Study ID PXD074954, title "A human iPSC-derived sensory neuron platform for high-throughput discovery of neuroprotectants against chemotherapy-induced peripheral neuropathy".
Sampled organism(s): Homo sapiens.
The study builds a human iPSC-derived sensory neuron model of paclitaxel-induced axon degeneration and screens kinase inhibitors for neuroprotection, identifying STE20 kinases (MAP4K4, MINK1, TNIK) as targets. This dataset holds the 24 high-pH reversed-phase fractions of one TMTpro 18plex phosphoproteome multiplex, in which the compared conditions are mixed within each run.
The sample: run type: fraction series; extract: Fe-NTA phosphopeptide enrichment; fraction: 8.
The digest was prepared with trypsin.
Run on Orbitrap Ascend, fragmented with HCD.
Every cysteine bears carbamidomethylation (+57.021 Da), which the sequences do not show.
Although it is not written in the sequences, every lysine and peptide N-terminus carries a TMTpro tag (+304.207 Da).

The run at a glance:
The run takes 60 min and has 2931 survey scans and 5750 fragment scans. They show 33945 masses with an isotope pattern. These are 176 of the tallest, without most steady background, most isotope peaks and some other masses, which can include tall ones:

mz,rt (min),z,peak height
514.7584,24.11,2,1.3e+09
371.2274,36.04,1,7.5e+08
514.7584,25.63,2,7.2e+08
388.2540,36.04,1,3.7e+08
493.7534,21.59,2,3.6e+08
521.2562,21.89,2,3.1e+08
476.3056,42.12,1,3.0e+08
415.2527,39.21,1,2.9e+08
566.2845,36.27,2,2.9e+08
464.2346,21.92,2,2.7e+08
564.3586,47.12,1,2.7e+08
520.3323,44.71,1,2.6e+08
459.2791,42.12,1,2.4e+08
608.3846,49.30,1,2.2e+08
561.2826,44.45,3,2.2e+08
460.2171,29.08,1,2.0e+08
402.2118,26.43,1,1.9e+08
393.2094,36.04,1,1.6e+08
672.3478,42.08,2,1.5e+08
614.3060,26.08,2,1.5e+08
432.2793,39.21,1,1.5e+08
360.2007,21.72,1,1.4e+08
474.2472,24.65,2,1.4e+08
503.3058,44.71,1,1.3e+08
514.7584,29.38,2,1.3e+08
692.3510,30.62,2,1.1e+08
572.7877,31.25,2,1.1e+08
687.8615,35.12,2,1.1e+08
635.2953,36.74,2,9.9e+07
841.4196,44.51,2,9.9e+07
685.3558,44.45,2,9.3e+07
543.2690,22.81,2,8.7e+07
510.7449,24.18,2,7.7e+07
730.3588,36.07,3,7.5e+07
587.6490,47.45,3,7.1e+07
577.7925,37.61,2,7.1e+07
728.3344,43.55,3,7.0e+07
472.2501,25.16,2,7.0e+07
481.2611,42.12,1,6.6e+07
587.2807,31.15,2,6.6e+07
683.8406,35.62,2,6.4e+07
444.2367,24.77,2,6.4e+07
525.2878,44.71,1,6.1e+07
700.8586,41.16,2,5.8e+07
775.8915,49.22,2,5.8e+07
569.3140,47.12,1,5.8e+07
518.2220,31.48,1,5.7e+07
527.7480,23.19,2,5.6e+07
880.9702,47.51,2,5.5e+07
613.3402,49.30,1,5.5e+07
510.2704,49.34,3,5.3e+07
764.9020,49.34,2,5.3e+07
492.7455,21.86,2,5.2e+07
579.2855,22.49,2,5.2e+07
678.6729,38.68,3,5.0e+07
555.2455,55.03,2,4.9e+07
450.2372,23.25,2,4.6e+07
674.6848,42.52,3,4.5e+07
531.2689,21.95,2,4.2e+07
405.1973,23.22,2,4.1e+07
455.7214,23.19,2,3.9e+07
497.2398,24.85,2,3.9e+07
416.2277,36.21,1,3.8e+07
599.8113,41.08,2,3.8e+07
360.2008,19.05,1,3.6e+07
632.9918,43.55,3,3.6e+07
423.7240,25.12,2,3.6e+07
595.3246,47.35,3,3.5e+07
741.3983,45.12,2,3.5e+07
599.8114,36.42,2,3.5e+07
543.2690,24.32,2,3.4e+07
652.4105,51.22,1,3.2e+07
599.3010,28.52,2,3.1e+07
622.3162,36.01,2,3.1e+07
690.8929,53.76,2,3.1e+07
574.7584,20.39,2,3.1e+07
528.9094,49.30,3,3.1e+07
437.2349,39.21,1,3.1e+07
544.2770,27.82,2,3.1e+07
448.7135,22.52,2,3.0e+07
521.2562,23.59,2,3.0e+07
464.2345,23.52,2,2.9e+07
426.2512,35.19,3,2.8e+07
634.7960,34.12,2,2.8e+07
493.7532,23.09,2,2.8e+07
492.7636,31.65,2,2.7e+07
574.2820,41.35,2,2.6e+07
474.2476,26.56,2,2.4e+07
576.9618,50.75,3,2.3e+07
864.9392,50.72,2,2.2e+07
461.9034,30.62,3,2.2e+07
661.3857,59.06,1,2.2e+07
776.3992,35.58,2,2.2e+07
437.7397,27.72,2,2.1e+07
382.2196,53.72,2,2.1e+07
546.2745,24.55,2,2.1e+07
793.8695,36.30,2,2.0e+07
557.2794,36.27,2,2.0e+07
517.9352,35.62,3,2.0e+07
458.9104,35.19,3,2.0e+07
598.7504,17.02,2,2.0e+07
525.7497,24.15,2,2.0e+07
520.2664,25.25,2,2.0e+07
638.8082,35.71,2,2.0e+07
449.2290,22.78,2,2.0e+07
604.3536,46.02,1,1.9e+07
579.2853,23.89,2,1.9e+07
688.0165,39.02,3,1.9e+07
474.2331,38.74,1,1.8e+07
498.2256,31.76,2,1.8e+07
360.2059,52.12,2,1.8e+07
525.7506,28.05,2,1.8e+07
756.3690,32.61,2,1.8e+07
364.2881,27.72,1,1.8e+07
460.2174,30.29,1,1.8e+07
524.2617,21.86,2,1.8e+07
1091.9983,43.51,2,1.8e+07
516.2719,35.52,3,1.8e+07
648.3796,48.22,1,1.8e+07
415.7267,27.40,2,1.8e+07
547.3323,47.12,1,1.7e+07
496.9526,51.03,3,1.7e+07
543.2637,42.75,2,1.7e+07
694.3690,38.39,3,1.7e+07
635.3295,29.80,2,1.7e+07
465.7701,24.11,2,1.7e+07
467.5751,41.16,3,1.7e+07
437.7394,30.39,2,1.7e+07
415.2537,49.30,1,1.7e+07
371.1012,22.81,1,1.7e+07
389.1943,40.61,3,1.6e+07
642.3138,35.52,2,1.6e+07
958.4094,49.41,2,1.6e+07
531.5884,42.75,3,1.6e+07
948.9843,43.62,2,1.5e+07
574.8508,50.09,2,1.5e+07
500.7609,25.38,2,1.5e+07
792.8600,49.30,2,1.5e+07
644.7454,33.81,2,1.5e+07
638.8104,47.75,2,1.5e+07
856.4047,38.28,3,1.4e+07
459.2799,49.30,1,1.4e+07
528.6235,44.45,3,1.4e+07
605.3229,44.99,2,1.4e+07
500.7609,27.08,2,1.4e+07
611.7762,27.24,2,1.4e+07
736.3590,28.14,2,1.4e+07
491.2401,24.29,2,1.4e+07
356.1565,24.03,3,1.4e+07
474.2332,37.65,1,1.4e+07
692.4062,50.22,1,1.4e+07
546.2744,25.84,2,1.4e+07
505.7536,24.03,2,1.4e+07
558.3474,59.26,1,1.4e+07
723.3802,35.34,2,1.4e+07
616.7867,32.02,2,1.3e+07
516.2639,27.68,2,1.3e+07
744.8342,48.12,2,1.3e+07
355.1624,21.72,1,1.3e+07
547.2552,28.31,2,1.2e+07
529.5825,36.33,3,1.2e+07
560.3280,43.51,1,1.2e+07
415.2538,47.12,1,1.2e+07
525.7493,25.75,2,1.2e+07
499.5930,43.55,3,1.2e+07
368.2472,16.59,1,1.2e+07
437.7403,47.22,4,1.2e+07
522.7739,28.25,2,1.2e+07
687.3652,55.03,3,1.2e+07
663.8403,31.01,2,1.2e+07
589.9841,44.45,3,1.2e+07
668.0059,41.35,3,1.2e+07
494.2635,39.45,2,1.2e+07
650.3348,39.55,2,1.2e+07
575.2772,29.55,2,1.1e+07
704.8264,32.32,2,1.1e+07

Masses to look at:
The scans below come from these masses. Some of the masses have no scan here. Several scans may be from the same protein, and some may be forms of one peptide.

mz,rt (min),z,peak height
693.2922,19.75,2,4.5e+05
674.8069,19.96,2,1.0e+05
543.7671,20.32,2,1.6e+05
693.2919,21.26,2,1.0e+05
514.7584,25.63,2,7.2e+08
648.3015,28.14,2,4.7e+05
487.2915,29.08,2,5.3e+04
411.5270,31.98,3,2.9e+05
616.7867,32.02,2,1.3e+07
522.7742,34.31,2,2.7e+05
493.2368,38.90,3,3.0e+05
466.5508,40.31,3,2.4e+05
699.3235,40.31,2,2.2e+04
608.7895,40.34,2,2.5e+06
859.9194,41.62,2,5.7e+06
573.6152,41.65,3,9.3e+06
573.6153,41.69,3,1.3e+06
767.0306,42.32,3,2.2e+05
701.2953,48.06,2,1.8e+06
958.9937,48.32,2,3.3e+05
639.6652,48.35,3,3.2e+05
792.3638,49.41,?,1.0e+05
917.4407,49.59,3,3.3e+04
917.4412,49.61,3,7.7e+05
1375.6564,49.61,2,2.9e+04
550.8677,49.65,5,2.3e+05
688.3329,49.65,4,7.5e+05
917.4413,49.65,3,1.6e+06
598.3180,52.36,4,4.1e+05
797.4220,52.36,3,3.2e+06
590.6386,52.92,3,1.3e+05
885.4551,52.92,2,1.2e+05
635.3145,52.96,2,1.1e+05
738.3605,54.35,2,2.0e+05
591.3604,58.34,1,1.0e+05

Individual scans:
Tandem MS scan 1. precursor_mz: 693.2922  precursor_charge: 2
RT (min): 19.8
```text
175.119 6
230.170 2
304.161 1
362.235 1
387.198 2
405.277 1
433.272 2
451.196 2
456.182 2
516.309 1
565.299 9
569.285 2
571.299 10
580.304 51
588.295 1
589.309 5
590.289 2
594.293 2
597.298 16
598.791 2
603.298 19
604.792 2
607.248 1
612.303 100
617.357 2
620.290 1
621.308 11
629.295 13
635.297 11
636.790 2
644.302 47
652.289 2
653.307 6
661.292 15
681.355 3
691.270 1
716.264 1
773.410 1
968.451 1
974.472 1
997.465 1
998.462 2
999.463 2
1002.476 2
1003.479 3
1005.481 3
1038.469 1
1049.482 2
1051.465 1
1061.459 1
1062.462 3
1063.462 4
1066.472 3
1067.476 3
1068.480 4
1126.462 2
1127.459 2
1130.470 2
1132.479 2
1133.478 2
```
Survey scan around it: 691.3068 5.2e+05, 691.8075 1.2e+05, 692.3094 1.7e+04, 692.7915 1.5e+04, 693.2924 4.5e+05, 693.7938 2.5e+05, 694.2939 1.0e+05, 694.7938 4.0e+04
Peaks accounted for:
  175.119 y(1)+ +R
  304.161 y(2)+ +E
  451.196 y(3)+ +M(+15.99)
  362.235 b(1)+ +G
  433.272 b(2)+ +A
  580.304 b(3)+ +M(+15.99)
  681.355 b(4)+ +T
  387.198 y(3)-CH4SO+
  607.248 y(5)-H3PO4+
  516.309 b(3)-CH4SO+
  617.357 b(4)-CH4SO+
  405.277 a(2)+
  644.302 precursor-H3PO4++
  661.292 precursor-CH4SO++
First choice: GAM(+15.99)TS(+79.97)SM(+15.99)ER
ID confidence: 50%
Alternative assignments: GAM(+15.99)TSS(+79.97)M(+15.99)ER (prob. 50%)
The doubt is over which residue is modified.
Protein: Myelin expression factor 2 (MYEF2, Q9P2K5)

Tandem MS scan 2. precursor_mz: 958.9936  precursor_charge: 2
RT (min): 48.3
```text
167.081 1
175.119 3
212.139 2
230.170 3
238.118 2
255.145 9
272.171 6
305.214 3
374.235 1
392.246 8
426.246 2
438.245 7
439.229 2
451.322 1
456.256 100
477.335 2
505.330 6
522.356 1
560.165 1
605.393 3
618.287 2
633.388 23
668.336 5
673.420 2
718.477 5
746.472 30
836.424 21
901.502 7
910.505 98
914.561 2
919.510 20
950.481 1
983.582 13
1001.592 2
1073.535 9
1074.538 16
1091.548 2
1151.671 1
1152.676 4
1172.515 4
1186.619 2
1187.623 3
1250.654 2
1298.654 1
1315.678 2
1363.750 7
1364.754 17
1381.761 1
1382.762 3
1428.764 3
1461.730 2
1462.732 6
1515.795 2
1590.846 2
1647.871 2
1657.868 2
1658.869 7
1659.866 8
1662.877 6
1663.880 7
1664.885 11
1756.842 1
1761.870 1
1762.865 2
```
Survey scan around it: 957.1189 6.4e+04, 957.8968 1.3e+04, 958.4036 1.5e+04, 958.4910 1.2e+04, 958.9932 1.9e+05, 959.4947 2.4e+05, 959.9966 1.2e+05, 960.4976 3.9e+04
Peaks accounted for:
  175.119 y(1)+ +R
  272.171 y(2)+ +P
  456.256 y(4)+ +PS
  668.336 y(6)+ +PD
  836.424 y(8)+ +PA
  392.246 b(1)+ +S
  505.330 b(2)+ +L
  633.388 b(3)+ +Q
  746.472 b(4)+ +L
  914.561 b(6)+ +PA
  1461.730 b(11)+
  255.145 y(2)-NH3+
  438.245 y(4)-H2O+
  439.229 y(4)-NH3+
  1073.535 y(11)-H3PO4+
  1186.619 y(12)-H3PO4+
  983.582 b(7)-H3PO4+
  1151.671 b(9)-H3PO4+
  1363.750 b(11)-H3PO4+
  477.335 a(2)+
  605.393 a(3)+
  718.477 a(4)+
  950.481 precursor-NH3++
  305.214 cleaved tag
First choice: SLQLPAS(+79.97)PAPDPSPR
ID confidence: 99%
Protein: Pleckstrin homology domain-containing family A member 6 (PLEKHA6, Q9Y2H5)

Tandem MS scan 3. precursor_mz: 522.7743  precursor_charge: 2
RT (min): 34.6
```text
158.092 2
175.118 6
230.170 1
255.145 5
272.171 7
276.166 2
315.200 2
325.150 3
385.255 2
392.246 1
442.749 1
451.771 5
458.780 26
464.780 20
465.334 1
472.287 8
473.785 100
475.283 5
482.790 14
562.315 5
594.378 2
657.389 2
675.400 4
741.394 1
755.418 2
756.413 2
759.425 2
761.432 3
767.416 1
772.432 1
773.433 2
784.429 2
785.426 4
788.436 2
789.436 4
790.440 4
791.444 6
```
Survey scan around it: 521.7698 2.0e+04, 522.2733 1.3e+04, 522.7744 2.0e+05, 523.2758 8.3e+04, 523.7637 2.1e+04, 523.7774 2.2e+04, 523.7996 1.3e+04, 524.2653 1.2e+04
Peaks accounted for: nothing assigned
First choice: unassigned

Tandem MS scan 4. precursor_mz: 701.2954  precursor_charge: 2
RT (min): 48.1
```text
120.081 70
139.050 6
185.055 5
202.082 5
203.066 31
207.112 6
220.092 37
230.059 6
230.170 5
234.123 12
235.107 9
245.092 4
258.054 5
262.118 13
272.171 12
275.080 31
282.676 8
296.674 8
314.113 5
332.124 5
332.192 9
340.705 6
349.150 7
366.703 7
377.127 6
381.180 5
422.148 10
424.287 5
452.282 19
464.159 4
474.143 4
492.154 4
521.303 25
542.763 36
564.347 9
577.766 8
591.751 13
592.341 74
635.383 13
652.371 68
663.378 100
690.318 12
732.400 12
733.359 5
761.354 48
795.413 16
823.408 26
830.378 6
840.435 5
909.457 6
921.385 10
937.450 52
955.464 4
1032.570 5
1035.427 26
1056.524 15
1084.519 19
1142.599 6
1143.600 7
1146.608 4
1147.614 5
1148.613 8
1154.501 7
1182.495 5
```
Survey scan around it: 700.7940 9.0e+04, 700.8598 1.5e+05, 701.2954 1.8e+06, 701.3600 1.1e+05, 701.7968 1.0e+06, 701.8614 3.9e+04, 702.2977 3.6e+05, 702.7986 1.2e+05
Peaks accounted for:
  220.092 y(2)+ +SN
  452.282 b(1)+ +F
  690.318 b(3)+ +S(+79.97)A
  761.354 b(4)+ +A
  921.385 b(5)+ +C
  1035.427 b(6)+ +N
  1182.495 b(7)+ +F
  202.082 y(2)-H2O+
  203.066 y(2)-NH3+
  349.150 y(3)-H2O+
  521.303 b(2)-H3PO4+
  592.341 b(3)-H3PO4+
  663.378 b(4)-H3PO4+
  823.408 b(5)-H3PO4+
  937.450 b(6)-H3PO4+
  1084.519 b(7)-H3PO4+
  424.287 a(1)+
  733.359 a(4)+
  1154.501 a(7)+
  207.112 internal FS-CO
  234.123 internal NF-CO
  235.107 internal FS
  262.118 internal NF
  275.080 internal CN
  422.148 internal CNF
  120.081 Imm-F
First choice: FS(+79.97)AACNFSN
ID confidence: 99%
Protein: Endonuclease/exonuclease/phosphatase family domain-containing protein 1 (EEPD1, Q7L9B9)

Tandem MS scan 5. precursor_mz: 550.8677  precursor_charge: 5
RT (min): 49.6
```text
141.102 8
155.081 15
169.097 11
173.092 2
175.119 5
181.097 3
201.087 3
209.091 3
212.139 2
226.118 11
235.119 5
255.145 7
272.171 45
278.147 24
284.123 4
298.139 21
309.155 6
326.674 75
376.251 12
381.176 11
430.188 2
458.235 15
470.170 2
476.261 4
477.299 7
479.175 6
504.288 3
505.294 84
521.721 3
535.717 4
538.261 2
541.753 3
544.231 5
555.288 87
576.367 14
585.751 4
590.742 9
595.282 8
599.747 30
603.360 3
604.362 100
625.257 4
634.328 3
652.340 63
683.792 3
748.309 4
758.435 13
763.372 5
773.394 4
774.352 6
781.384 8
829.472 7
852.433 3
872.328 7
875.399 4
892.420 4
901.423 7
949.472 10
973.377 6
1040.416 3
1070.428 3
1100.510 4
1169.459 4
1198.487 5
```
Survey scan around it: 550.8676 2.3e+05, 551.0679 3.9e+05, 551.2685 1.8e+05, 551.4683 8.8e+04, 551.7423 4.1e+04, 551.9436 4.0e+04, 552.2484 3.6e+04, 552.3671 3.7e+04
Peaks accounted for:
  175.119 y(1)+ +R
  272.171 y(2)+ +P
  458.235 y(4)+ +GE
  555.288 y(5)+ +P
  278.147 y(5)++
  652.340 y(6)+ +P
  326.674 y(6)++
  781.384 y(7)+ +E
  949.472 y(9)+ +PA
  376.251 b(1)+ +A
  505.294 b(2)+ +E
  604.362 b(3)+ +V
  758.435 b(5)+ +PG
  829.472 b(6)+ +A
  901.423 b(15)++
  255.145 y(2)-NH3+
  538.261 y(5)-NH3+
  634.328 y(6)-H2O+
  763.372 y(7)-H2O+
  892.420 b(15)-H2O++
  477.299 a(2)+
  576.367 a(3)+
  141.102 internal PA-CO
  155.081 internal PG
  169.097 internal PA
  173.092 internal AT
  201.087 internal AE
  226.118 internal QP
  235.119 internal PH
  284.123 internal PGE
  298.139 internal PAE
  381.176 internal EPPG
  476.261 internal PHLQ
First choice: AEVPGATGGDS(+79.97)PHLQPAEPPGEPR
ID confidence: 85%
Alternative assignments: AEVPGAT(+79.97)GGDSPHLQPAEPPGEPR (prob. 10%)
The doubt is over which residue is modified.
Protein: Myelin expression factor 2 (MYEF2, Q9P2K5)

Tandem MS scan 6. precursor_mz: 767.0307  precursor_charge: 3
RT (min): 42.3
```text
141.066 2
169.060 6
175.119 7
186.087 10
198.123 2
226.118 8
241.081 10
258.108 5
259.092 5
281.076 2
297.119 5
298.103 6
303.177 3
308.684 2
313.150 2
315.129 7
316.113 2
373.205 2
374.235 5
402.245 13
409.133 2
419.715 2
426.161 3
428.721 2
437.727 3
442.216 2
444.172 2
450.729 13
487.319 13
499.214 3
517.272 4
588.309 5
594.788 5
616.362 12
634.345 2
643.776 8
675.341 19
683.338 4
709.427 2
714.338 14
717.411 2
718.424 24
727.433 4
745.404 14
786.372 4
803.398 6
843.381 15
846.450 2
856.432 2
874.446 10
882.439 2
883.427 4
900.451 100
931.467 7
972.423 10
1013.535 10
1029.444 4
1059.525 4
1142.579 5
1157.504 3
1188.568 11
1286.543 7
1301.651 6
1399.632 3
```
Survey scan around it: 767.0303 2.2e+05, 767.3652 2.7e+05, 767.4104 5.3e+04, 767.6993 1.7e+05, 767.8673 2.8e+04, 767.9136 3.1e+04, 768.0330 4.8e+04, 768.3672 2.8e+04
Peaks accounted for:
  175.119 y(1)+ +R
  303.177 y(2)+ +Q
  402.245 y(3)+ +V
  517.272 y(4)+ +D
  588.309 y(5)+ +A
  675.341 y(6)+ +S
  803.398 y(7)+ +Q
  900.451 y(8)+ +P
  450.729 y(8)++
  1013.535 y(9)+ +L
  1142.579 y(10)+ +E
  714.338 b(3)+ +S(+79.97)LE
  843.381 b(4)+ +E
  972.423 b(5)+ +E
  1029.444 b(6)+ +G
  1157.504 b(7)+ +Q
  1286.543 b(8)+ +E
  1399.632 b(9)+ +L
  786.372 y(7)-NH3+
  882.439 y(8)-H2O+
  883.427 y(8)-NH3+
  442.216 y(8)-NH3++
  487.319 b(2)-H3PO4+
  616.362 b(3)-H3PO4+
  745.404 b(4)-H3PO4+
  874.446 b(5)-H3PO4+
  931.467 b(6)-H3PO4+
  1059.525 b(7)-H3PO4+
  1188.568 b(8)-H3PO4+
  1301.651 b(9)-H3PO4+
  186.087 internal GQ
  198.123 internal PQ-CO
  226.118 internal PQ
  241.081 internal EE-H2O
  258.108 internal QE
  259.092 internal EE
  297.119 internal EGQ-H2O
  298.103 internal EEG-H2O
  313.150 internal PQS
  315.129 internal EGQ
  316.113 internal EEG
  444.172 internal EEGQ
  499.214 internal PQSAD
First choice: S(+79.97)LEEEGQELPQSADVQR
ID confidence: 99%
Protein: Nestin (NES, P48681)

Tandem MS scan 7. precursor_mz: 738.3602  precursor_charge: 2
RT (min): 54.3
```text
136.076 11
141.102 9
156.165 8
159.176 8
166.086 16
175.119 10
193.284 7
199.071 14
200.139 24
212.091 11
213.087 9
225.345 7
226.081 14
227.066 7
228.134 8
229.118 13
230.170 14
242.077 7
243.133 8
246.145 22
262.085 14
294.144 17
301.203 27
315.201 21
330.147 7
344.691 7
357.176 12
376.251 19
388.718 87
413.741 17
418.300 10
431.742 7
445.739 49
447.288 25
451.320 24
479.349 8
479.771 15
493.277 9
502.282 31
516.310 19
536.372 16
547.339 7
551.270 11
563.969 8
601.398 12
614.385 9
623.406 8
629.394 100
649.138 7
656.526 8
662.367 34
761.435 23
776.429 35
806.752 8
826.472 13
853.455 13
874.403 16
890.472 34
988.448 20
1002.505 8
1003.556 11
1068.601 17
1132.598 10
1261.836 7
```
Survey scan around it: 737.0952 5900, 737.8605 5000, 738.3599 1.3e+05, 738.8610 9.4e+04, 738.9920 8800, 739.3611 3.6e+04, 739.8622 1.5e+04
Peaks accounted for:
  246.145 y(2)+ +NI
  376.251 b(1)+ +A
  447.288 b(2)+ +A
  874.403 b(5)+ +S(+79.97)LM(+15.99)
  988.448 b(6)+ +N
  228.134 y(2)-H2O+
  229.118 y(2)-NH3+
  357.176 y(3)-H2O+
  516.310 b(3)-H3PO4+
  629.394 b(4)-H3PO4+
  776.429 b(5)-H3PO4+
  890.472 b(6)-H3PO4+
  1003.556 b(7)-H3PO4+
  1132.598 b(8)-H3PO4+
First choice: AAS(+79.97)LM(+15.99)NLENI
ID confidence: 99%
Protein: Sodium channel and clathrin linker 1 (SCLT1, Q96NL6)

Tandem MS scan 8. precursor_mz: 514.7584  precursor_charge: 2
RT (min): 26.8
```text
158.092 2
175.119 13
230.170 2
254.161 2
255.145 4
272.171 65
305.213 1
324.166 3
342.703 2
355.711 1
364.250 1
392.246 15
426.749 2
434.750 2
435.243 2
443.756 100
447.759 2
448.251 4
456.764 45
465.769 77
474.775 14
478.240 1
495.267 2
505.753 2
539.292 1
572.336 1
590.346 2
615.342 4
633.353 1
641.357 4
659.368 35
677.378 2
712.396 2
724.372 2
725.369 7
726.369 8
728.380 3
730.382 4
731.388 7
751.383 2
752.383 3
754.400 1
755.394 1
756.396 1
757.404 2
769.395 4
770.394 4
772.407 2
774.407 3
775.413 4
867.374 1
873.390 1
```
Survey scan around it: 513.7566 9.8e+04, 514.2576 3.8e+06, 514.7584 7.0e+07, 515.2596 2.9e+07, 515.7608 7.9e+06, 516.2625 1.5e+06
Peaks accounted for: nothing assigned
First choice: no confident match

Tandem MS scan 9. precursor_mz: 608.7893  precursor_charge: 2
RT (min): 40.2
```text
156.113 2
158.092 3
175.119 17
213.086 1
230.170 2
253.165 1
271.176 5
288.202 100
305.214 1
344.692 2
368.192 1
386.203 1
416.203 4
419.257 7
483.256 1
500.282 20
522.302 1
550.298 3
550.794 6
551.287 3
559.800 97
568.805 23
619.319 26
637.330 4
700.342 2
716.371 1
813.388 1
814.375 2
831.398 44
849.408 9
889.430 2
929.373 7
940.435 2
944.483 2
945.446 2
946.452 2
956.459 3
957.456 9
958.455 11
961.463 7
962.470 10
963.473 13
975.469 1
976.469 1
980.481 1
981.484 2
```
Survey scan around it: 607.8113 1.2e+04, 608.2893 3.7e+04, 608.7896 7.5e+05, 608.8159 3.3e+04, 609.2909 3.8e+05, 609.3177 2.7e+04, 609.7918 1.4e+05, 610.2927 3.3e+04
Peaks accounted for:
  175.119 y(1)+ +R
  288.202 y(2)+ +L
  500.282 y(4)+ +PD
  419.257 b(1)+ +N
  550.298 b(2)+ +M
  929.373 b(5)+ +S(+79.97)PD
  158.092 y(1)-NH3+
  271.176 y(2)-NH3+
  386.203 y(3)-NH3+
  483.256 y(4)-NH3+
  700.342 y(6)-H3PO4+
  619.319 b(3)-H3PO4+
  716.371 b(4)-H3PO4+
  831.398 b(5)-H3PO4+
  944.483 b(6)-H3PO4+
  522.302 a(2)+
  559.800 precursor-H3PO4++
  213.086 internal PD
  305.214 cleaved tag
First choice: NMS(+79.97)PDLR
ID confidence: 99%
Protein: Gamma-adducin (ADD3, Q9UEY8)

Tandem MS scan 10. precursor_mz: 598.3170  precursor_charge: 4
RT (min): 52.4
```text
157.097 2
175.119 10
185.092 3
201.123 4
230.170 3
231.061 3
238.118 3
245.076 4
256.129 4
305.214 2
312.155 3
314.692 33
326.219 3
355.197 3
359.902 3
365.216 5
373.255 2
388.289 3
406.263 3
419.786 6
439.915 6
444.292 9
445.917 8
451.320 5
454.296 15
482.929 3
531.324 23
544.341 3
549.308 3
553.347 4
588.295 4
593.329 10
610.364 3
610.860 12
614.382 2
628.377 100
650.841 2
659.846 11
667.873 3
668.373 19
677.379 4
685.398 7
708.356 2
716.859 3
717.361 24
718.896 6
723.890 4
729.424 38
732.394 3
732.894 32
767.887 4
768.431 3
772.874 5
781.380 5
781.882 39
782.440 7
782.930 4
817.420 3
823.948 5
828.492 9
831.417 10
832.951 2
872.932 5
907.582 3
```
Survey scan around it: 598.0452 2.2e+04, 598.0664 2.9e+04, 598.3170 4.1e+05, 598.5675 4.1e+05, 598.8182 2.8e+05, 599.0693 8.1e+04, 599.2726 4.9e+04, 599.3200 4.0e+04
Peaks accounted for:
  175.119 y(1)+ +R
  373.255 y(3)+ +VV
  444.292 y(4)+ +A
  531.324 y(5)+ +S
  628.377 y(6)+ +P
  314.692 y(6)++
  729.424 y(7)+ +T
  365.216 y(7)++
  828.492 y(8)+ +V
  406.263 b(1)+ +T
  419.786 b(2)++ +K
  659.846 b(6)++
  717.361 b(7)++ +D
  781.882 b(8)++ +E
  831.417 b(9)++ +V
  610.364 y(6)-H2O+
  907.582 b(3)-H3PO4+
  454.296 b(3)-H3PO4++
  553.347 b(5)-H3PO4++
  593.329 b(5)-H2O++
  610.860 b(6)-H3PO4++
  650.841 b(6)-H2O++
  668.373 b(7)-H3PO4++
  708.356 b(7)-H2O++
  732.894 b(8)-H3PO4++
  772.874 b(8)-H2O++
  832.951 b(10)-H3PO4++
  872.932 b(10)-H2O++
  157.097 internal PS-CO
  185.092 internal PS
  201.123 internal VT
  231.061 internal DD
  238.118 internal PSA-H2O
  245.076 internal DE
  256.129 internal PSA
  355.197 internal PSAV
  305.214 cleaved tag
First choice: TKS(+79.97)PTDDEVTPSAVVR
ID confidence: 98%
Protein: Pleckstrin homology domain-containing family A member 6 (PLEKHA6, Q9Y2H5)

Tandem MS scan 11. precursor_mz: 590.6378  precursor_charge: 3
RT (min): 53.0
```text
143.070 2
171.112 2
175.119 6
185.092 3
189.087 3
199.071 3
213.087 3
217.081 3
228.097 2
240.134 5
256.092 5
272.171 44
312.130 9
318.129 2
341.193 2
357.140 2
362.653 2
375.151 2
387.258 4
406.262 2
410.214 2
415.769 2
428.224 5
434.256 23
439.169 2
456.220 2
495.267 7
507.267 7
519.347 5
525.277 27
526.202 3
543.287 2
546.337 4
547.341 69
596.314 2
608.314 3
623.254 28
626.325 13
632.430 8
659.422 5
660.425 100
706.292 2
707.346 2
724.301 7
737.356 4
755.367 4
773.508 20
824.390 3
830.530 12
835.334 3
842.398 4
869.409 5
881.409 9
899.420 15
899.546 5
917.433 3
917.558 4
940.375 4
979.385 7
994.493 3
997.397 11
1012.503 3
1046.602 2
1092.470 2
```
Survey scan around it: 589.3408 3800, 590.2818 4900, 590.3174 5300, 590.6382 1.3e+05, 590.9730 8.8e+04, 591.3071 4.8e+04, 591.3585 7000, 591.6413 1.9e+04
Peaks accounted for:
  175.119 y(1)+ +R
  272.171 y(2)+ +P
  439.169 y(3)+ +S(+79.97)
  526.202 y(4)+ +S
  623.254 y(5)+ +P
  312.130 y(5)++
  724.301 y(6)+ +T
  362.653 y(6)++
  940.375 y(8)+ +SE
  997.397 y(9)+ +G
  434.256 b(1)+ +E
  547.341 b(2)+ +L
  660.425 b(3)+ +I
  773.508 b(4)+ +L
  830.530 b(5)+ +G
  917.558 b(6)+ +S
  1046.602 b(7)+ +E
  341.193 y(3)-H3PO4+
  428.224 y(4)-H3PO4+
  525.277 y(5)-H3PO4+
  626.325 y(6)-H3PO4+
  706.292 y(6)-H2O+
  755.367 y(7)-H3PO4+
  835.334 y(7)-H2O+
  842.398 y(8)-H3PO4+
  899.420 y(9)-H3PO4+
  979.385 y(9)-H2O+
  1012.503 y(10)-H3PO4+
  1092.470 y(10)-H2O+
  899.546 b(6)-H2O+
  406.262 a(1)+
  519.347 a(2)+
  632.430 a(3)+
  171.112 internal LG
  185.092 internal PS
  189.087 internal SE-CO
  199.071 internal SE-H2O
  217.081 internal SE
  318.129 internal SET
  375.151 internal GSET
First choice: ELILGSETPSS(+79.97)PR
ID confidence: 99%
Protein: Adrenocortical dysplasia protein homolog (ACD, Q96AP0)

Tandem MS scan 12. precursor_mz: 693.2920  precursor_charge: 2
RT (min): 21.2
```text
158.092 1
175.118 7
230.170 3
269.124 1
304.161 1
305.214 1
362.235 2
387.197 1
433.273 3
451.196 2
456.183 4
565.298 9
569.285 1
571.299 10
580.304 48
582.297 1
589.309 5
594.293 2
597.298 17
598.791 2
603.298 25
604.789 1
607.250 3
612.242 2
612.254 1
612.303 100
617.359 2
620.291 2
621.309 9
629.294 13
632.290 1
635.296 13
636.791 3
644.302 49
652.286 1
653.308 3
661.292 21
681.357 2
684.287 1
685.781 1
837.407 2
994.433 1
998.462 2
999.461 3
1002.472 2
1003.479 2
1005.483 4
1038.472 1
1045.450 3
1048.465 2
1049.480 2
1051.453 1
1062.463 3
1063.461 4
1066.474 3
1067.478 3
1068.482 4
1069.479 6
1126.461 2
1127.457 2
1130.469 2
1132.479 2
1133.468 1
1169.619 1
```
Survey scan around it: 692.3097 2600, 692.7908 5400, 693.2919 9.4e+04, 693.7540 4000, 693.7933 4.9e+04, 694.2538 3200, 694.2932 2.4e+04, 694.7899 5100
Peaks accounted for:
  175.118 y(1)+ +R
  304.161 y(2)+ +E
  451.196 y(3)+ +M(+15.99)
  362.235 b(1)+ +G
  433.273 b(2)+ +A
  580.304 b(3)+ +M(+15.99)
  681.357 b(4)+ +T
  158.092 y(1)-NH3+
  387.197 y(3)-CH4SO+
  607.250 y(5)-H3PO4+
  617.359 b(4)-CH4SO+
  837.407 b(6)-H3PO4+
  644.302 precursor-H3PO4++
  661.292 precursor-CH4SO++
  684.287 precursor-H2O++
  305.214 cleaved tag
First choice: GAM(+15.99)TSS(+79.97)M(+15.99)ER
ID confidence: 50%
Alternative assignments: GAM(+15.99)TS(+79.97)SM(+15.99)ER (prob. 50%)
The doubt is over which residue is modified.
Protein: Myelin expression factor 2 (MYEF2, Q9P2K5)

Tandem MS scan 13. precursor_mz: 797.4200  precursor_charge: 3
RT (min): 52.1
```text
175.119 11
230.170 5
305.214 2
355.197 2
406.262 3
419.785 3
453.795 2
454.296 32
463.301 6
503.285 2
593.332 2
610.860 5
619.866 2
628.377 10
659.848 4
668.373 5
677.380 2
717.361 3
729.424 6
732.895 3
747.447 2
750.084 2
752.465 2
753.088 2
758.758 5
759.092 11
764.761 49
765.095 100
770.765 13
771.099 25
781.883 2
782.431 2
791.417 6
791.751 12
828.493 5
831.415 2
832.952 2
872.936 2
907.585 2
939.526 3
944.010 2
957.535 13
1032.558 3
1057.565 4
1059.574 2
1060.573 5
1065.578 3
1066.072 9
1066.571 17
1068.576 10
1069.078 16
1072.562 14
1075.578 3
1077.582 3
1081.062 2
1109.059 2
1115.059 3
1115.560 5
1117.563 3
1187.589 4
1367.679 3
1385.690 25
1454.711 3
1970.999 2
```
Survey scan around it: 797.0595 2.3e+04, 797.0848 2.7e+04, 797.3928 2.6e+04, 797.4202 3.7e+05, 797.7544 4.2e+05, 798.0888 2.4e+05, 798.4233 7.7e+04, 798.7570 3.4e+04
Same neutral mass as scan 10, at another charge and at about the same time. Recurring here: scan 10's b(6)++, b(7)++, b(8)++, b(9)++, y(1)+, y(6)+, y(7)+ and y(8)+.
Peaks accounted for:
  175.119 y(1)+ +R
  628.377 y(6)+
  729.424 y(7)+ +T
  828.493 y(8)+ +V
  957.535 y(9)+ +E
  1072.562 y(10)+ +D
  1187.589 y(11)+ +D
  1385.690 y(13)+ +PT
  406.262 b(1)+ +T
  419.785 b(2)++ +K
  503.285 b(3)++ +S(+79.97)
  659.848 b(6)++ +PTD
  717.361 b(7)++ +D
  781.883 b(8)++ +E
  831.415 b(9)++ +V
  939.526 y(9)-H2O+
  1367.679 y(13)-H2O+
  1454.711 y(14)-H3PO4+
  944.010 y(15)-H3PO4++
  907.585 b(3)-H3PO4+
  454.296 b(3)-H3PO4++
  593.332 b(5)-H2O++
  610.860 b(6)-H3PO4++
  668.373 b(7)-H3PO4++
  732.895 b(8)-H3PO4++
  782.431 b(9)-H3PO4++
  832.952 b(10)-H3PO4++
  872.936 b(10)-H2O++
  1059.574 b(15)-H3PO4++
  764.761 precursor-H3PO4+++
  791.417 precursor-H2O+++
  791.751 precursor-NH3+++
  355.197 internal PSAV
  305.214 cleaved tag
  765.095 precursor-H3PO4+++ 13C
First choice: TKS(+79.97)PTDDEVTPSAVVR
ID confidence: 99%
Protein: Pleckstrin homology domain-containing family A member 6 (PLEKHA6, Q9Y2H5)

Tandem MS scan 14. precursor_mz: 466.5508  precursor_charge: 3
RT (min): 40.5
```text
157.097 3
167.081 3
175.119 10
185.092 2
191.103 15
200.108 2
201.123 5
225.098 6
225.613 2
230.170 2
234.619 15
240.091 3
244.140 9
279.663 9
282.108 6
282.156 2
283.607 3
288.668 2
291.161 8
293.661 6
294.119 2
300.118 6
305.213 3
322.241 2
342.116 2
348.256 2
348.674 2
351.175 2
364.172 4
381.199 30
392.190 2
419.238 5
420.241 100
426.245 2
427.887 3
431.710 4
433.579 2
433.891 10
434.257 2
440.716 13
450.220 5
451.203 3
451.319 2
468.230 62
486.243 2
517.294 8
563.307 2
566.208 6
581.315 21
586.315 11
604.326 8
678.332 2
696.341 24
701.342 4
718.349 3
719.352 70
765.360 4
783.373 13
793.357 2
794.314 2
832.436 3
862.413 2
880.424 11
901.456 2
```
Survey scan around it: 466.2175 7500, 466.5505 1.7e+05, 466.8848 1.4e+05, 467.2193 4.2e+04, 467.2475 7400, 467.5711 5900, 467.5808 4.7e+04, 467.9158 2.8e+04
Peaks accounted for:
  175.119 y(1)+ +R
  342.116 y(2)+ +S(+79.97)
  240.091 y(3)++ +H
  566.208 y(4)+ +S
  283.607 y(4)++
  794.314 y(6)+ +DL
  420.241 b(1)+ +D
  517.294 b(2)+ +P
  604.326 b(3)+ +S
  719.352 b(4)+ +D
  832.436 b(5)+ +L
  244.140 y(2)-H3PO4+
  381.199 y(3)-H3PO4+
  191.103 y(3)-H3PO4++
  468.230 y(4)-H3PO4+
  234.619 y(4)-H3PO4++
  581.315 y(5)-H3PO4+
  291.161 y(5)-H3PO4++
  696.341 y(6)-H3PO4+
  348.674 y(6)-H3PO4++
  783.373 y(7)-H3PO4+
  392.190 y(7)-H3PO4++
  880.424 y(8)-H3PO4+
  440.716 y(8)-H3PO4++
  586.315 b(3)-H2O+
  701.342 b(4)-H2O+
  901.456 b(6)-H2O+
  433.891 precursor-H3PO4+++
  157.097 internal PS-CO
  167.081 internal PS-H2O
  185.092 internal PS
  201.123 internal LS
  225.098 internal SH
  282.108 internal PSD-H2O
  300.118 internal PSD
  305.213 cleaved tag
First choice: DPSDLSHS(+79.97)R
ID confidence: 99%
Protein: Endonuclease/exonuclease/phosphatase family domain-containing protein 1 (EEPD1, Q7L9B9)

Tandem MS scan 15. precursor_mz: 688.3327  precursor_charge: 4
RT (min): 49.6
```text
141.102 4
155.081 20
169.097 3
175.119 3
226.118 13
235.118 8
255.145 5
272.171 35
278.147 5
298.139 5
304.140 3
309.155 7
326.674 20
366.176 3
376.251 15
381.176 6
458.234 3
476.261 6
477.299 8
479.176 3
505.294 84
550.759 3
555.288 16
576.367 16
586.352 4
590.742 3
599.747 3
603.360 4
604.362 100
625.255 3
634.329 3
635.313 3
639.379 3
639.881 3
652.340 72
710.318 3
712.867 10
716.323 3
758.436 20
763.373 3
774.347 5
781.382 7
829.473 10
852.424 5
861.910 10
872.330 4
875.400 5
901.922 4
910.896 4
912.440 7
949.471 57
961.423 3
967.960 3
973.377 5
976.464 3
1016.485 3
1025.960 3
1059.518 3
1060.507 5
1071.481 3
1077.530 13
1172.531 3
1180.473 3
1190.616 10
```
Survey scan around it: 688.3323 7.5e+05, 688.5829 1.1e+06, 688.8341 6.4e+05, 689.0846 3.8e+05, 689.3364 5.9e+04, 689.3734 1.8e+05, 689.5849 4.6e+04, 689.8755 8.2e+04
Same neutral mass as scan 5, at another charge and at about the same time. The peaks in common include scan 5's y(2)+, y(4)+, y(5)+, y(5)++, y(6)+, y(6)++, y(7)+ and y(9)+.
Peaks accounted for:
  175.119 y(1)+ +R
  272.171 y(2)+ +P
  458.234 y(4)+ +GE
  555.288 y(5)+ +P
  278.147 y(5)++
  652.340 y(6)+ +P
  326.674 y(6)++
  781.382 y(7)+ +E
  852.424 y(8)+ +A
  949.471 y(9)+ +P
  1077.530 y(10)+ +Q
  1190.616 y(11)+ +L
  712.867 y(13)++ +PH
  910.896 y(17)++
  961.423 y(18)++ +T
  716.323 y(21)+++ +PGA
  376.251 b(1)+ +A
  505.294 b(2)+ +E
  604.362 b(3)+ +V
  758.436 b(5)+ +PG
  829.473 b(6)+ +A
  255.145 y(2)-NH3+
  634.329 y(6)-H2O+
  635.313 y(6)-NH3+
  763.373 y(7)-H2O+
  1059.518 y(10)-H2O+
  1060.507 y(10)-NH3+
  861.910 y(17)-H3PO4++
  912.440 y(18)-H3PO4++
  586.352 b(3)-H2O+
  976.464 b(17)-H2O++
  477.299 a(2)+
  576.367 a(3)+
  141.102 internal PA-CO
  155.081 internal PG
  169.097 internal PA
  226.118 internal QP
  235.118 internal PH
  298.139 internal PAE
  381.176 internal EPPG
  476.261 internal PHLQ
First choice: AEVPGATGGDS(+79.97)PHLQPAEPPGEPR
ID confidence: 98%
Protein: Myelin expression factor 2 (MYEF2, Q9P2K5)

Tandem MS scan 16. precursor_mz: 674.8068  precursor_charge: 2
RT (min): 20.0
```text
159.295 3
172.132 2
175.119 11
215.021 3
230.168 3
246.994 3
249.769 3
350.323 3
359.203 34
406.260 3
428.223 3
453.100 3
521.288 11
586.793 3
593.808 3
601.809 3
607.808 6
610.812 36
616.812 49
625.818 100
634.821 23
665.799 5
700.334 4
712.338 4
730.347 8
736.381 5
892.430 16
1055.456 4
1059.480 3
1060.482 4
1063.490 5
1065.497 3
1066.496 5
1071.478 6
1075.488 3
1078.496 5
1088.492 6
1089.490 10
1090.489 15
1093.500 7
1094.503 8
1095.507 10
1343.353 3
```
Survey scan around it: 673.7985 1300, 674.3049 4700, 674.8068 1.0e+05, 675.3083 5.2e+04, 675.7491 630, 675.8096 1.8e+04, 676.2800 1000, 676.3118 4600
Peaks accounted for:
  175.119 y(1)+ +R
  359.203 y(3)+ +PS
  406.260 b(1)+ +T
  521.288 b(2)+ +D
  736.381 b(4)+ +TN
  428.223 y(4)-H3PO4+
  730.347 y(7)-H3PO4+
  892.430 b(6)-H3PO4+
  625.818 precursor-H3PO4++
  665.799 precursor-H2O++
First choice: TDTNSS(+79.97)PSR
ID confidence: 95%
Protein: Cytoplasmic dynein 2 intermediate chain 1 (DYNC2I1, Q8WVS4)

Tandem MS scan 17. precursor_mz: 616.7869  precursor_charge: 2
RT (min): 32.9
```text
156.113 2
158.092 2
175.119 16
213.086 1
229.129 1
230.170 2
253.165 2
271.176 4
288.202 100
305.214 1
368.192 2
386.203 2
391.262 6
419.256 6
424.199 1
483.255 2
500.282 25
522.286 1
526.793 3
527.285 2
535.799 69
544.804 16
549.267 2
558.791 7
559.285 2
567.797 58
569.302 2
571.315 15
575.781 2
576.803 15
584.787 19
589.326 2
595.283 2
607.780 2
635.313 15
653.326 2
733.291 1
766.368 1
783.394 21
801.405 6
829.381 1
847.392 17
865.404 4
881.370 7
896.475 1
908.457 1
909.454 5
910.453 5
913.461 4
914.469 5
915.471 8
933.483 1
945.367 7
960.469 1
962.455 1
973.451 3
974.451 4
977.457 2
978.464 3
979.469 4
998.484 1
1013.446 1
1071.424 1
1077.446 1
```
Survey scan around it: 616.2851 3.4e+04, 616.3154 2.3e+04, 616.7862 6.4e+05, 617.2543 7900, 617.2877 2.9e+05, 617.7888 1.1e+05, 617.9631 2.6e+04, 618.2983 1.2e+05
Against scan 9, this peptide measures about 16.00 Da heavier. Shared peaks include scan 9's b(1)+, y(1)+, y(2)+ and y(4)+. Moved by the same mass: scan 9's b(5)+ to 945.367.
Peaks accounted for:
  175.119 y(1)+ +R
  288.202 y(2)+ +L
  500.282 y(4)+ +PD
  419.256 b(1)+ +N
  733.291 b(3)+ +M(+15.99)S(+79.97)
  945.367 b(5)+ +PD
  158.092 y(1)-NH3+
  271.176 y(2)-NH3+
  386.203 y(3)-NH3+
  483.255 y(4)-NH3+
  569.302 y(5)-H3PO4+
  549.267 b(2)-NH3+
  635.313 b(3)-H3PO4+
  847.392 b(5)-H3PO4+
  881.370 b(5)-CH4SO+
  960.469 b(6)-H3PO4+
  391.262 a(1)+
  567.797 precursor-H3PO4++
  584.787 precursor-CH4SO++
  607.780 precursor-H2O++
  213.086 internal PD
  305.214 cleaved tag
First choice: NM(+15.99)S(+79.97)PDLR
ID confidence: 99%
Protein: Gamma-adducin (ADD3, Q9UEY8)

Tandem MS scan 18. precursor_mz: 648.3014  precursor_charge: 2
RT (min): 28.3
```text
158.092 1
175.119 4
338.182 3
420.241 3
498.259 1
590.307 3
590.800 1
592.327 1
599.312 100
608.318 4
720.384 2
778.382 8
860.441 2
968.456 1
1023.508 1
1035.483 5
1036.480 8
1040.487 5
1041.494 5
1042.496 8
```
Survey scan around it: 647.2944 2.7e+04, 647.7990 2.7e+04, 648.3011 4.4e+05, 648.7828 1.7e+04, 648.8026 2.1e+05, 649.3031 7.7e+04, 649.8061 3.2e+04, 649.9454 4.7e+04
Peaks accounted for:
  175.119 y(1)+ +R
  338.182 y(2)+ +Y
  420.241 b(1)+ +D
  592.327 b(3)+ +AT
  720.384 b(4)+ +Q
  158.092 y(1)-NH3+
  778.382 y(7)-H3PO4+
  860.441 b(6)-H3PO4+
  1023.508 b(7)-H3PO4+
  599.312 precursor-H3PO4++
First choice: DATQAS(+79.97)YR
ID confidence: 98%
Protein: Lethal(2) giant larvae protein homolog 1 (LLGL1, Q15334)

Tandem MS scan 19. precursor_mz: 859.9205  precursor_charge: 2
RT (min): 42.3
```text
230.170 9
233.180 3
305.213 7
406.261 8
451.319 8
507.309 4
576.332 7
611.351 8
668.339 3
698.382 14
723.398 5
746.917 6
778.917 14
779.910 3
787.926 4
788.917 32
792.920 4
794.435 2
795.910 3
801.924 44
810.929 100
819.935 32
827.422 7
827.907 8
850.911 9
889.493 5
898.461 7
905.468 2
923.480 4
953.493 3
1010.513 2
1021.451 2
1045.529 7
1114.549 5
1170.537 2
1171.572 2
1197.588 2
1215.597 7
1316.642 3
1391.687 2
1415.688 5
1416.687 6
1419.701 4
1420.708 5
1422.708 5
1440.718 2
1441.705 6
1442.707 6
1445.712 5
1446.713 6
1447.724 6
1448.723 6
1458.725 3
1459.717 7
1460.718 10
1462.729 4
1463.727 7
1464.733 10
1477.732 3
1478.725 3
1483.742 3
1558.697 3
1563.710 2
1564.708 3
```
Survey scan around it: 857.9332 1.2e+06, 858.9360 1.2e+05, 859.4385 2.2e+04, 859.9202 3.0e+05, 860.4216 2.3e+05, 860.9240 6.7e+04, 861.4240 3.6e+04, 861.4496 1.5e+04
Peaks accounted for:
  451.319 y(1)+ +K
  611.351 y(2)+ +C
  698.382 y(3)+ +S
  827.422 y(4)+ +E
  898.461 y(5)+ +A
  1045.529 y(6)+ +F
  406.261 b(1)+ +T
  507.309 b(2)+ +T
  1021.451 b(6)+
  1114.549 y(7)-H3PO4+
  1215.597 y(8)-H3PO4+
  576.332 b(3)-H3PO4+
  723.398 b(4)-H3PO4+
  794.435 b(5)-H3PO4+
  923.480 b(6)-H3PO4+
  1010.513 b(7)-H3PO4+
  1170.537 b(8)-H3PO4+
  810.929 precursor-H3PO4++
  850.911 precursor-H2O++
  305.213 cleaved tag
First choice: TTS(+79.97)FAESCK
ID confidence: 99%
Protein: Glycogen synthase kinase-3 beta (GSK3B, P49841)

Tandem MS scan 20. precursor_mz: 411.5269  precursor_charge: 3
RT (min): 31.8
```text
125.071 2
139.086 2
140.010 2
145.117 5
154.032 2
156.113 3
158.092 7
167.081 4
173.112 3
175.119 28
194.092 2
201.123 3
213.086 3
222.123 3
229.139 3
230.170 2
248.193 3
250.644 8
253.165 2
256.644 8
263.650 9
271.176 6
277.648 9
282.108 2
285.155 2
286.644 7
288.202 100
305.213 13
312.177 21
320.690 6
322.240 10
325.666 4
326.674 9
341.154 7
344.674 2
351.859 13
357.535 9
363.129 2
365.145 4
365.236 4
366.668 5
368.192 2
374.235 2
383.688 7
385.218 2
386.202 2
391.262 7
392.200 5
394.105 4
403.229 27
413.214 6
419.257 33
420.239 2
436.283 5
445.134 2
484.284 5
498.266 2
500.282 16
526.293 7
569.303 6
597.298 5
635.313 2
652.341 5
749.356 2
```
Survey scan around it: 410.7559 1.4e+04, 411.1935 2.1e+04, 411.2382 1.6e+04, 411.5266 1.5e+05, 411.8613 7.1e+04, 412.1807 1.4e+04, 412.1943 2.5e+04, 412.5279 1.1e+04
The same neutral mass as scan 17, at another charge. The peaks in common include that scan's b(1)+, y(1)+, y(2)+ and y(4)+.
Peaks accounted for:
  175.119 y(1)+ +R
  288.202 y(2)+ +L
  403.229 y(3)+ +D
  500.282 y(4)+ +P
  250.644 y(4)++
  419.257 b(1)+ +N
  158.092 y(1)-NH3+
  271.176 y(2)-NH3+
  385.218 y(3)-H2O+
  386.202 y(3)-NH3+
  569.303 y(5)-H3PO4+
  285.155 y(5)-H3PO4++
  635.313 b(3)-H3PO4+
  391.262 a(1)+
  213.086 internal PD
  305.213 cleaved tag
First choice: NM(+15.99)S(+79.97)PDLR
ID confidence: 99%
Protein: Gamma-adducin (ADD3, Q9UEY8)

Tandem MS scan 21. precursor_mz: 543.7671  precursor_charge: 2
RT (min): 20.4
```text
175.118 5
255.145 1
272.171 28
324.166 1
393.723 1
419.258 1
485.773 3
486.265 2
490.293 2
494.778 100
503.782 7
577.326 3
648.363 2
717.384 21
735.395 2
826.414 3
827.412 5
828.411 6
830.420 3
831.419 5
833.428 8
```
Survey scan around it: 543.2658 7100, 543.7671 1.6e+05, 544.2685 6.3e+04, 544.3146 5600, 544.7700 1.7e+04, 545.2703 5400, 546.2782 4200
Peaks accounted for:
  175.118 y(1)+ +R
  272.171 y(2)+ +P
  419.258 b(1)+ +N
  490.293 b(2)+ +A
  577.326 b(3)+ +S
  648.363 b(4)+ +A
  255.145 y(2)-NH3+
  717.384 b(5)-H3PO4+
  494.778 precursor-H3PO4++
First choice: NASAS(+79.97)PR
ID confidence: 95%
Protein: Tau-tubulin kinase 1 (TTBK1, Q5TCY1)

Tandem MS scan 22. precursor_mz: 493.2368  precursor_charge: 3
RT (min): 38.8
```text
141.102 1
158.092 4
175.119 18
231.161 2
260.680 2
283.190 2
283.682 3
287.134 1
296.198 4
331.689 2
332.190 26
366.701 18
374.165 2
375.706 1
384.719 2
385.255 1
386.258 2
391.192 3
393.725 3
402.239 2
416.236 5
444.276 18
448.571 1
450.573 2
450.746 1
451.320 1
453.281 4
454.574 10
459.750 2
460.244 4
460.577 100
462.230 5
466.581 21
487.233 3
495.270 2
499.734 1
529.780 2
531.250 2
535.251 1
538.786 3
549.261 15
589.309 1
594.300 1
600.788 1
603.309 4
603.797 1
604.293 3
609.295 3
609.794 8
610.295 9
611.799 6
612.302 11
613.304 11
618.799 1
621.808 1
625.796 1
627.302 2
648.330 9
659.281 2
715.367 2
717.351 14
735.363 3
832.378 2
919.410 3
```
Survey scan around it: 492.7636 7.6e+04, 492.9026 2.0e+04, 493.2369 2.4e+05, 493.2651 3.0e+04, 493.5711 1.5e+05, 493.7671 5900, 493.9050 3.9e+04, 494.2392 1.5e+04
Peaks accounted for:
  175.119 y(1)+ +R
  391.192 y(3)+ +SE
  462.230 y(4)+ +A
  549.261 y(5)+ +S
  648.330 y(6)+ +V
  231.161 b(1)++ +R
  332.190 b(3)++ +SD
  158.092 y(1)-NH3+
  287.134 y(2)-NH3+
  374.165 y(3)-NH3+
  531.250 y(5)-H2O+
  717.351 y(7)-H3PO4+
  832.378 y(8)-H3PO4+
  919.410 y(9)-H3PO4+
  366.701 b(4)-H3PO4++
  416.236 b(5)-H3PO4++
  459.750 b(6)-H3PO4++
  499.734 b(6)-H2O++
  495.270 b(7)-H3PO4++
  535.251 b(7)-H2O++
  538.786 b(8)-H3PO4++
  603.309 b(9)-H3PO4++
  460.577 precursor-H3PO4+++
  487.233 precursor-H2O+++
First choice: RSDS(+79.97)VSASER
ID confidence: 98%
Protein: 17S U2 SnRNP complex component HTATSF1 (HTATSF1, O43719)

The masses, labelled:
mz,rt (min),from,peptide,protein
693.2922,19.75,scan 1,GAM(+15.99)TS(+79.97)SM(+15.99)ER (site uncertain),MYEF2
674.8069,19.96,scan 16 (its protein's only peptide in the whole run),TDTNSS(+79.97)PSR,DYNC2I1 (rests on one peptide)
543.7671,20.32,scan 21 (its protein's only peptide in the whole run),NASAS(+79.97)PR,TTBK1 (rests on one peptide)
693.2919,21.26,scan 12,GAM(+15.99)TSS(+79.97)M(+15.99)ER (site uncertain),MYEF2
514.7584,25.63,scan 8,unknown,-
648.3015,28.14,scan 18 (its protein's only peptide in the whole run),DATQAS(+79.97)YR,LLGL1 (rests on one peptide)
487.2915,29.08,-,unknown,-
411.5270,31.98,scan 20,NM(+15.99)S(+79.97)PDLR,ADD3
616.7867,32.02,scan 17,NM(+15.99)S(+79.97)PDLR,ADD3
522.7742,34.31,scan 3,unknown,-
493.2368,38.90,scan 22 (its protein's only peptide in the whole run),RSDS(+79.97)VSASER,HTATSF1 (rests on one peptide)
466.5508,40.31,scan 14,DPSDLSHS(+79.97)R,EEPD1
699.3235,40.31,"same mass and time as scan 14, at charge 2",DPSDLSHS(+79.97)R,EEPD1
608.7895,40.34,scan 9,NMS(+79.97)PDLR,ADD3
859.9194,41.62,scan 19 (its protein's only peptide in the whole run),TTS(+79.97)FAESCK,GSK3B (rests on one peptide)
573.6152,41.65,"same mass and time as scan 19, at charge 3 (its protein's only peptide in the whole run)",TTS(+79.97)FAESCK,GSK3B (rests on one peptide)
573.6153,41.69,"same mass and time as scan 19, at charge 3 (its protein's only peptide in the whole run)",TTS(+79.97)FAESCK,GSK3B (rests on one peptide)
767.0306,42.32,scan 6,S(+79.97)LEEEGQELPQSADVQR,NES
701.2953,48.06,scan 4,FS(+79.97)AACNFSN,EEPD1
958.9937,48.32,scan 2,SLQLPAS(+79.97)PAPDPSPR,PLEKHA6
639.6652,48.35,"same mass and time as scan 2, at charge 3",SLQLPAS(+79.97)PAPDPSPR,PLEKHA6
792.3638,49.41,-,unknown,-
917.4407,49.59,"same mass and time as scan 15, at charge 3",AEVPGATGGDS(+79.97)PHLQPAEPPGEPR,MYEF2
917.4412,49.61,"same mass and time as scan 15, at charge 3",AEVPGATGGDS(+79.97)PHLQPAEPPGEPR,MYEF2
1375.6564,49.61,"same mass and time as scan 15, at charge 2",AEVPGATGGDS(+79.97)PHLQPAEPPGEPR,MYEF2
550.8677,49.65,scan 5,AEVPGATGGDS(+79.97)PHLQPAEPPGEPR (site uncertain),MYEF2
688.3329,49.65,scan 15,AEVPGATGGDS(+79.97)PHLQPAEPPGEPR,MYEF2
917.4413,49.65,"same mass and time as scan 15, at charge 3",AEVPGATGGDS(+79.97)PHLQPAEPPGEPR,MYEF2
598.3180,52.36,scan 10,TKS(+79.97)PTDDEVTPSAVVR,PLEKHA6
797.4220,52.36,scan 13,TKS(+79.97)PTDDEVTPSAVVR,PLEKHA6
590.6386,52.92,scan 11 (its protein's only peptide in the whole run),ELILGSETPSS(+79.97)PR,ACD (rests on one peptide)
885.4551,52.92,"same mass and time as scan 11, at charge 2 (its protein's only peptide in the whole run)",ELILGSETPSS(+79.97)PR,ACD (rests on one peptide)
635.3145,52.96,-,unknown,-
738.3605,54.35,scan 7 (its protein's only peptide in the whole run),AAS(+79.97)LM(+15.99)NLENI,SCLT1 (rests on one peptide)
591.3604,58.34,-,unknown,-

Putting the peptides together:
- Scans 1, 5, 12 and 15: 2 peptides of Myelin expression factor 2 (MYEF2, Q9P2K5). These scans cover residues 7-30 and 407-415 of its 600 residues.
- Scans 2, 10 and 13: 2 peptides of Pleckstrin homology domain-containing family A member 6 (PLEKHA6, Q9Y2H5). These scans cover residues 775-790 and 842-856 of its 1048 residues.
- Scans 4 and 14: 2 peptides of Endonuclease/exonuclease/phosphatase family domain-containing protein 1 (EEPD1, Q7L9B9). These scans cover residues 14-22 and 24-32 of its 569 residues.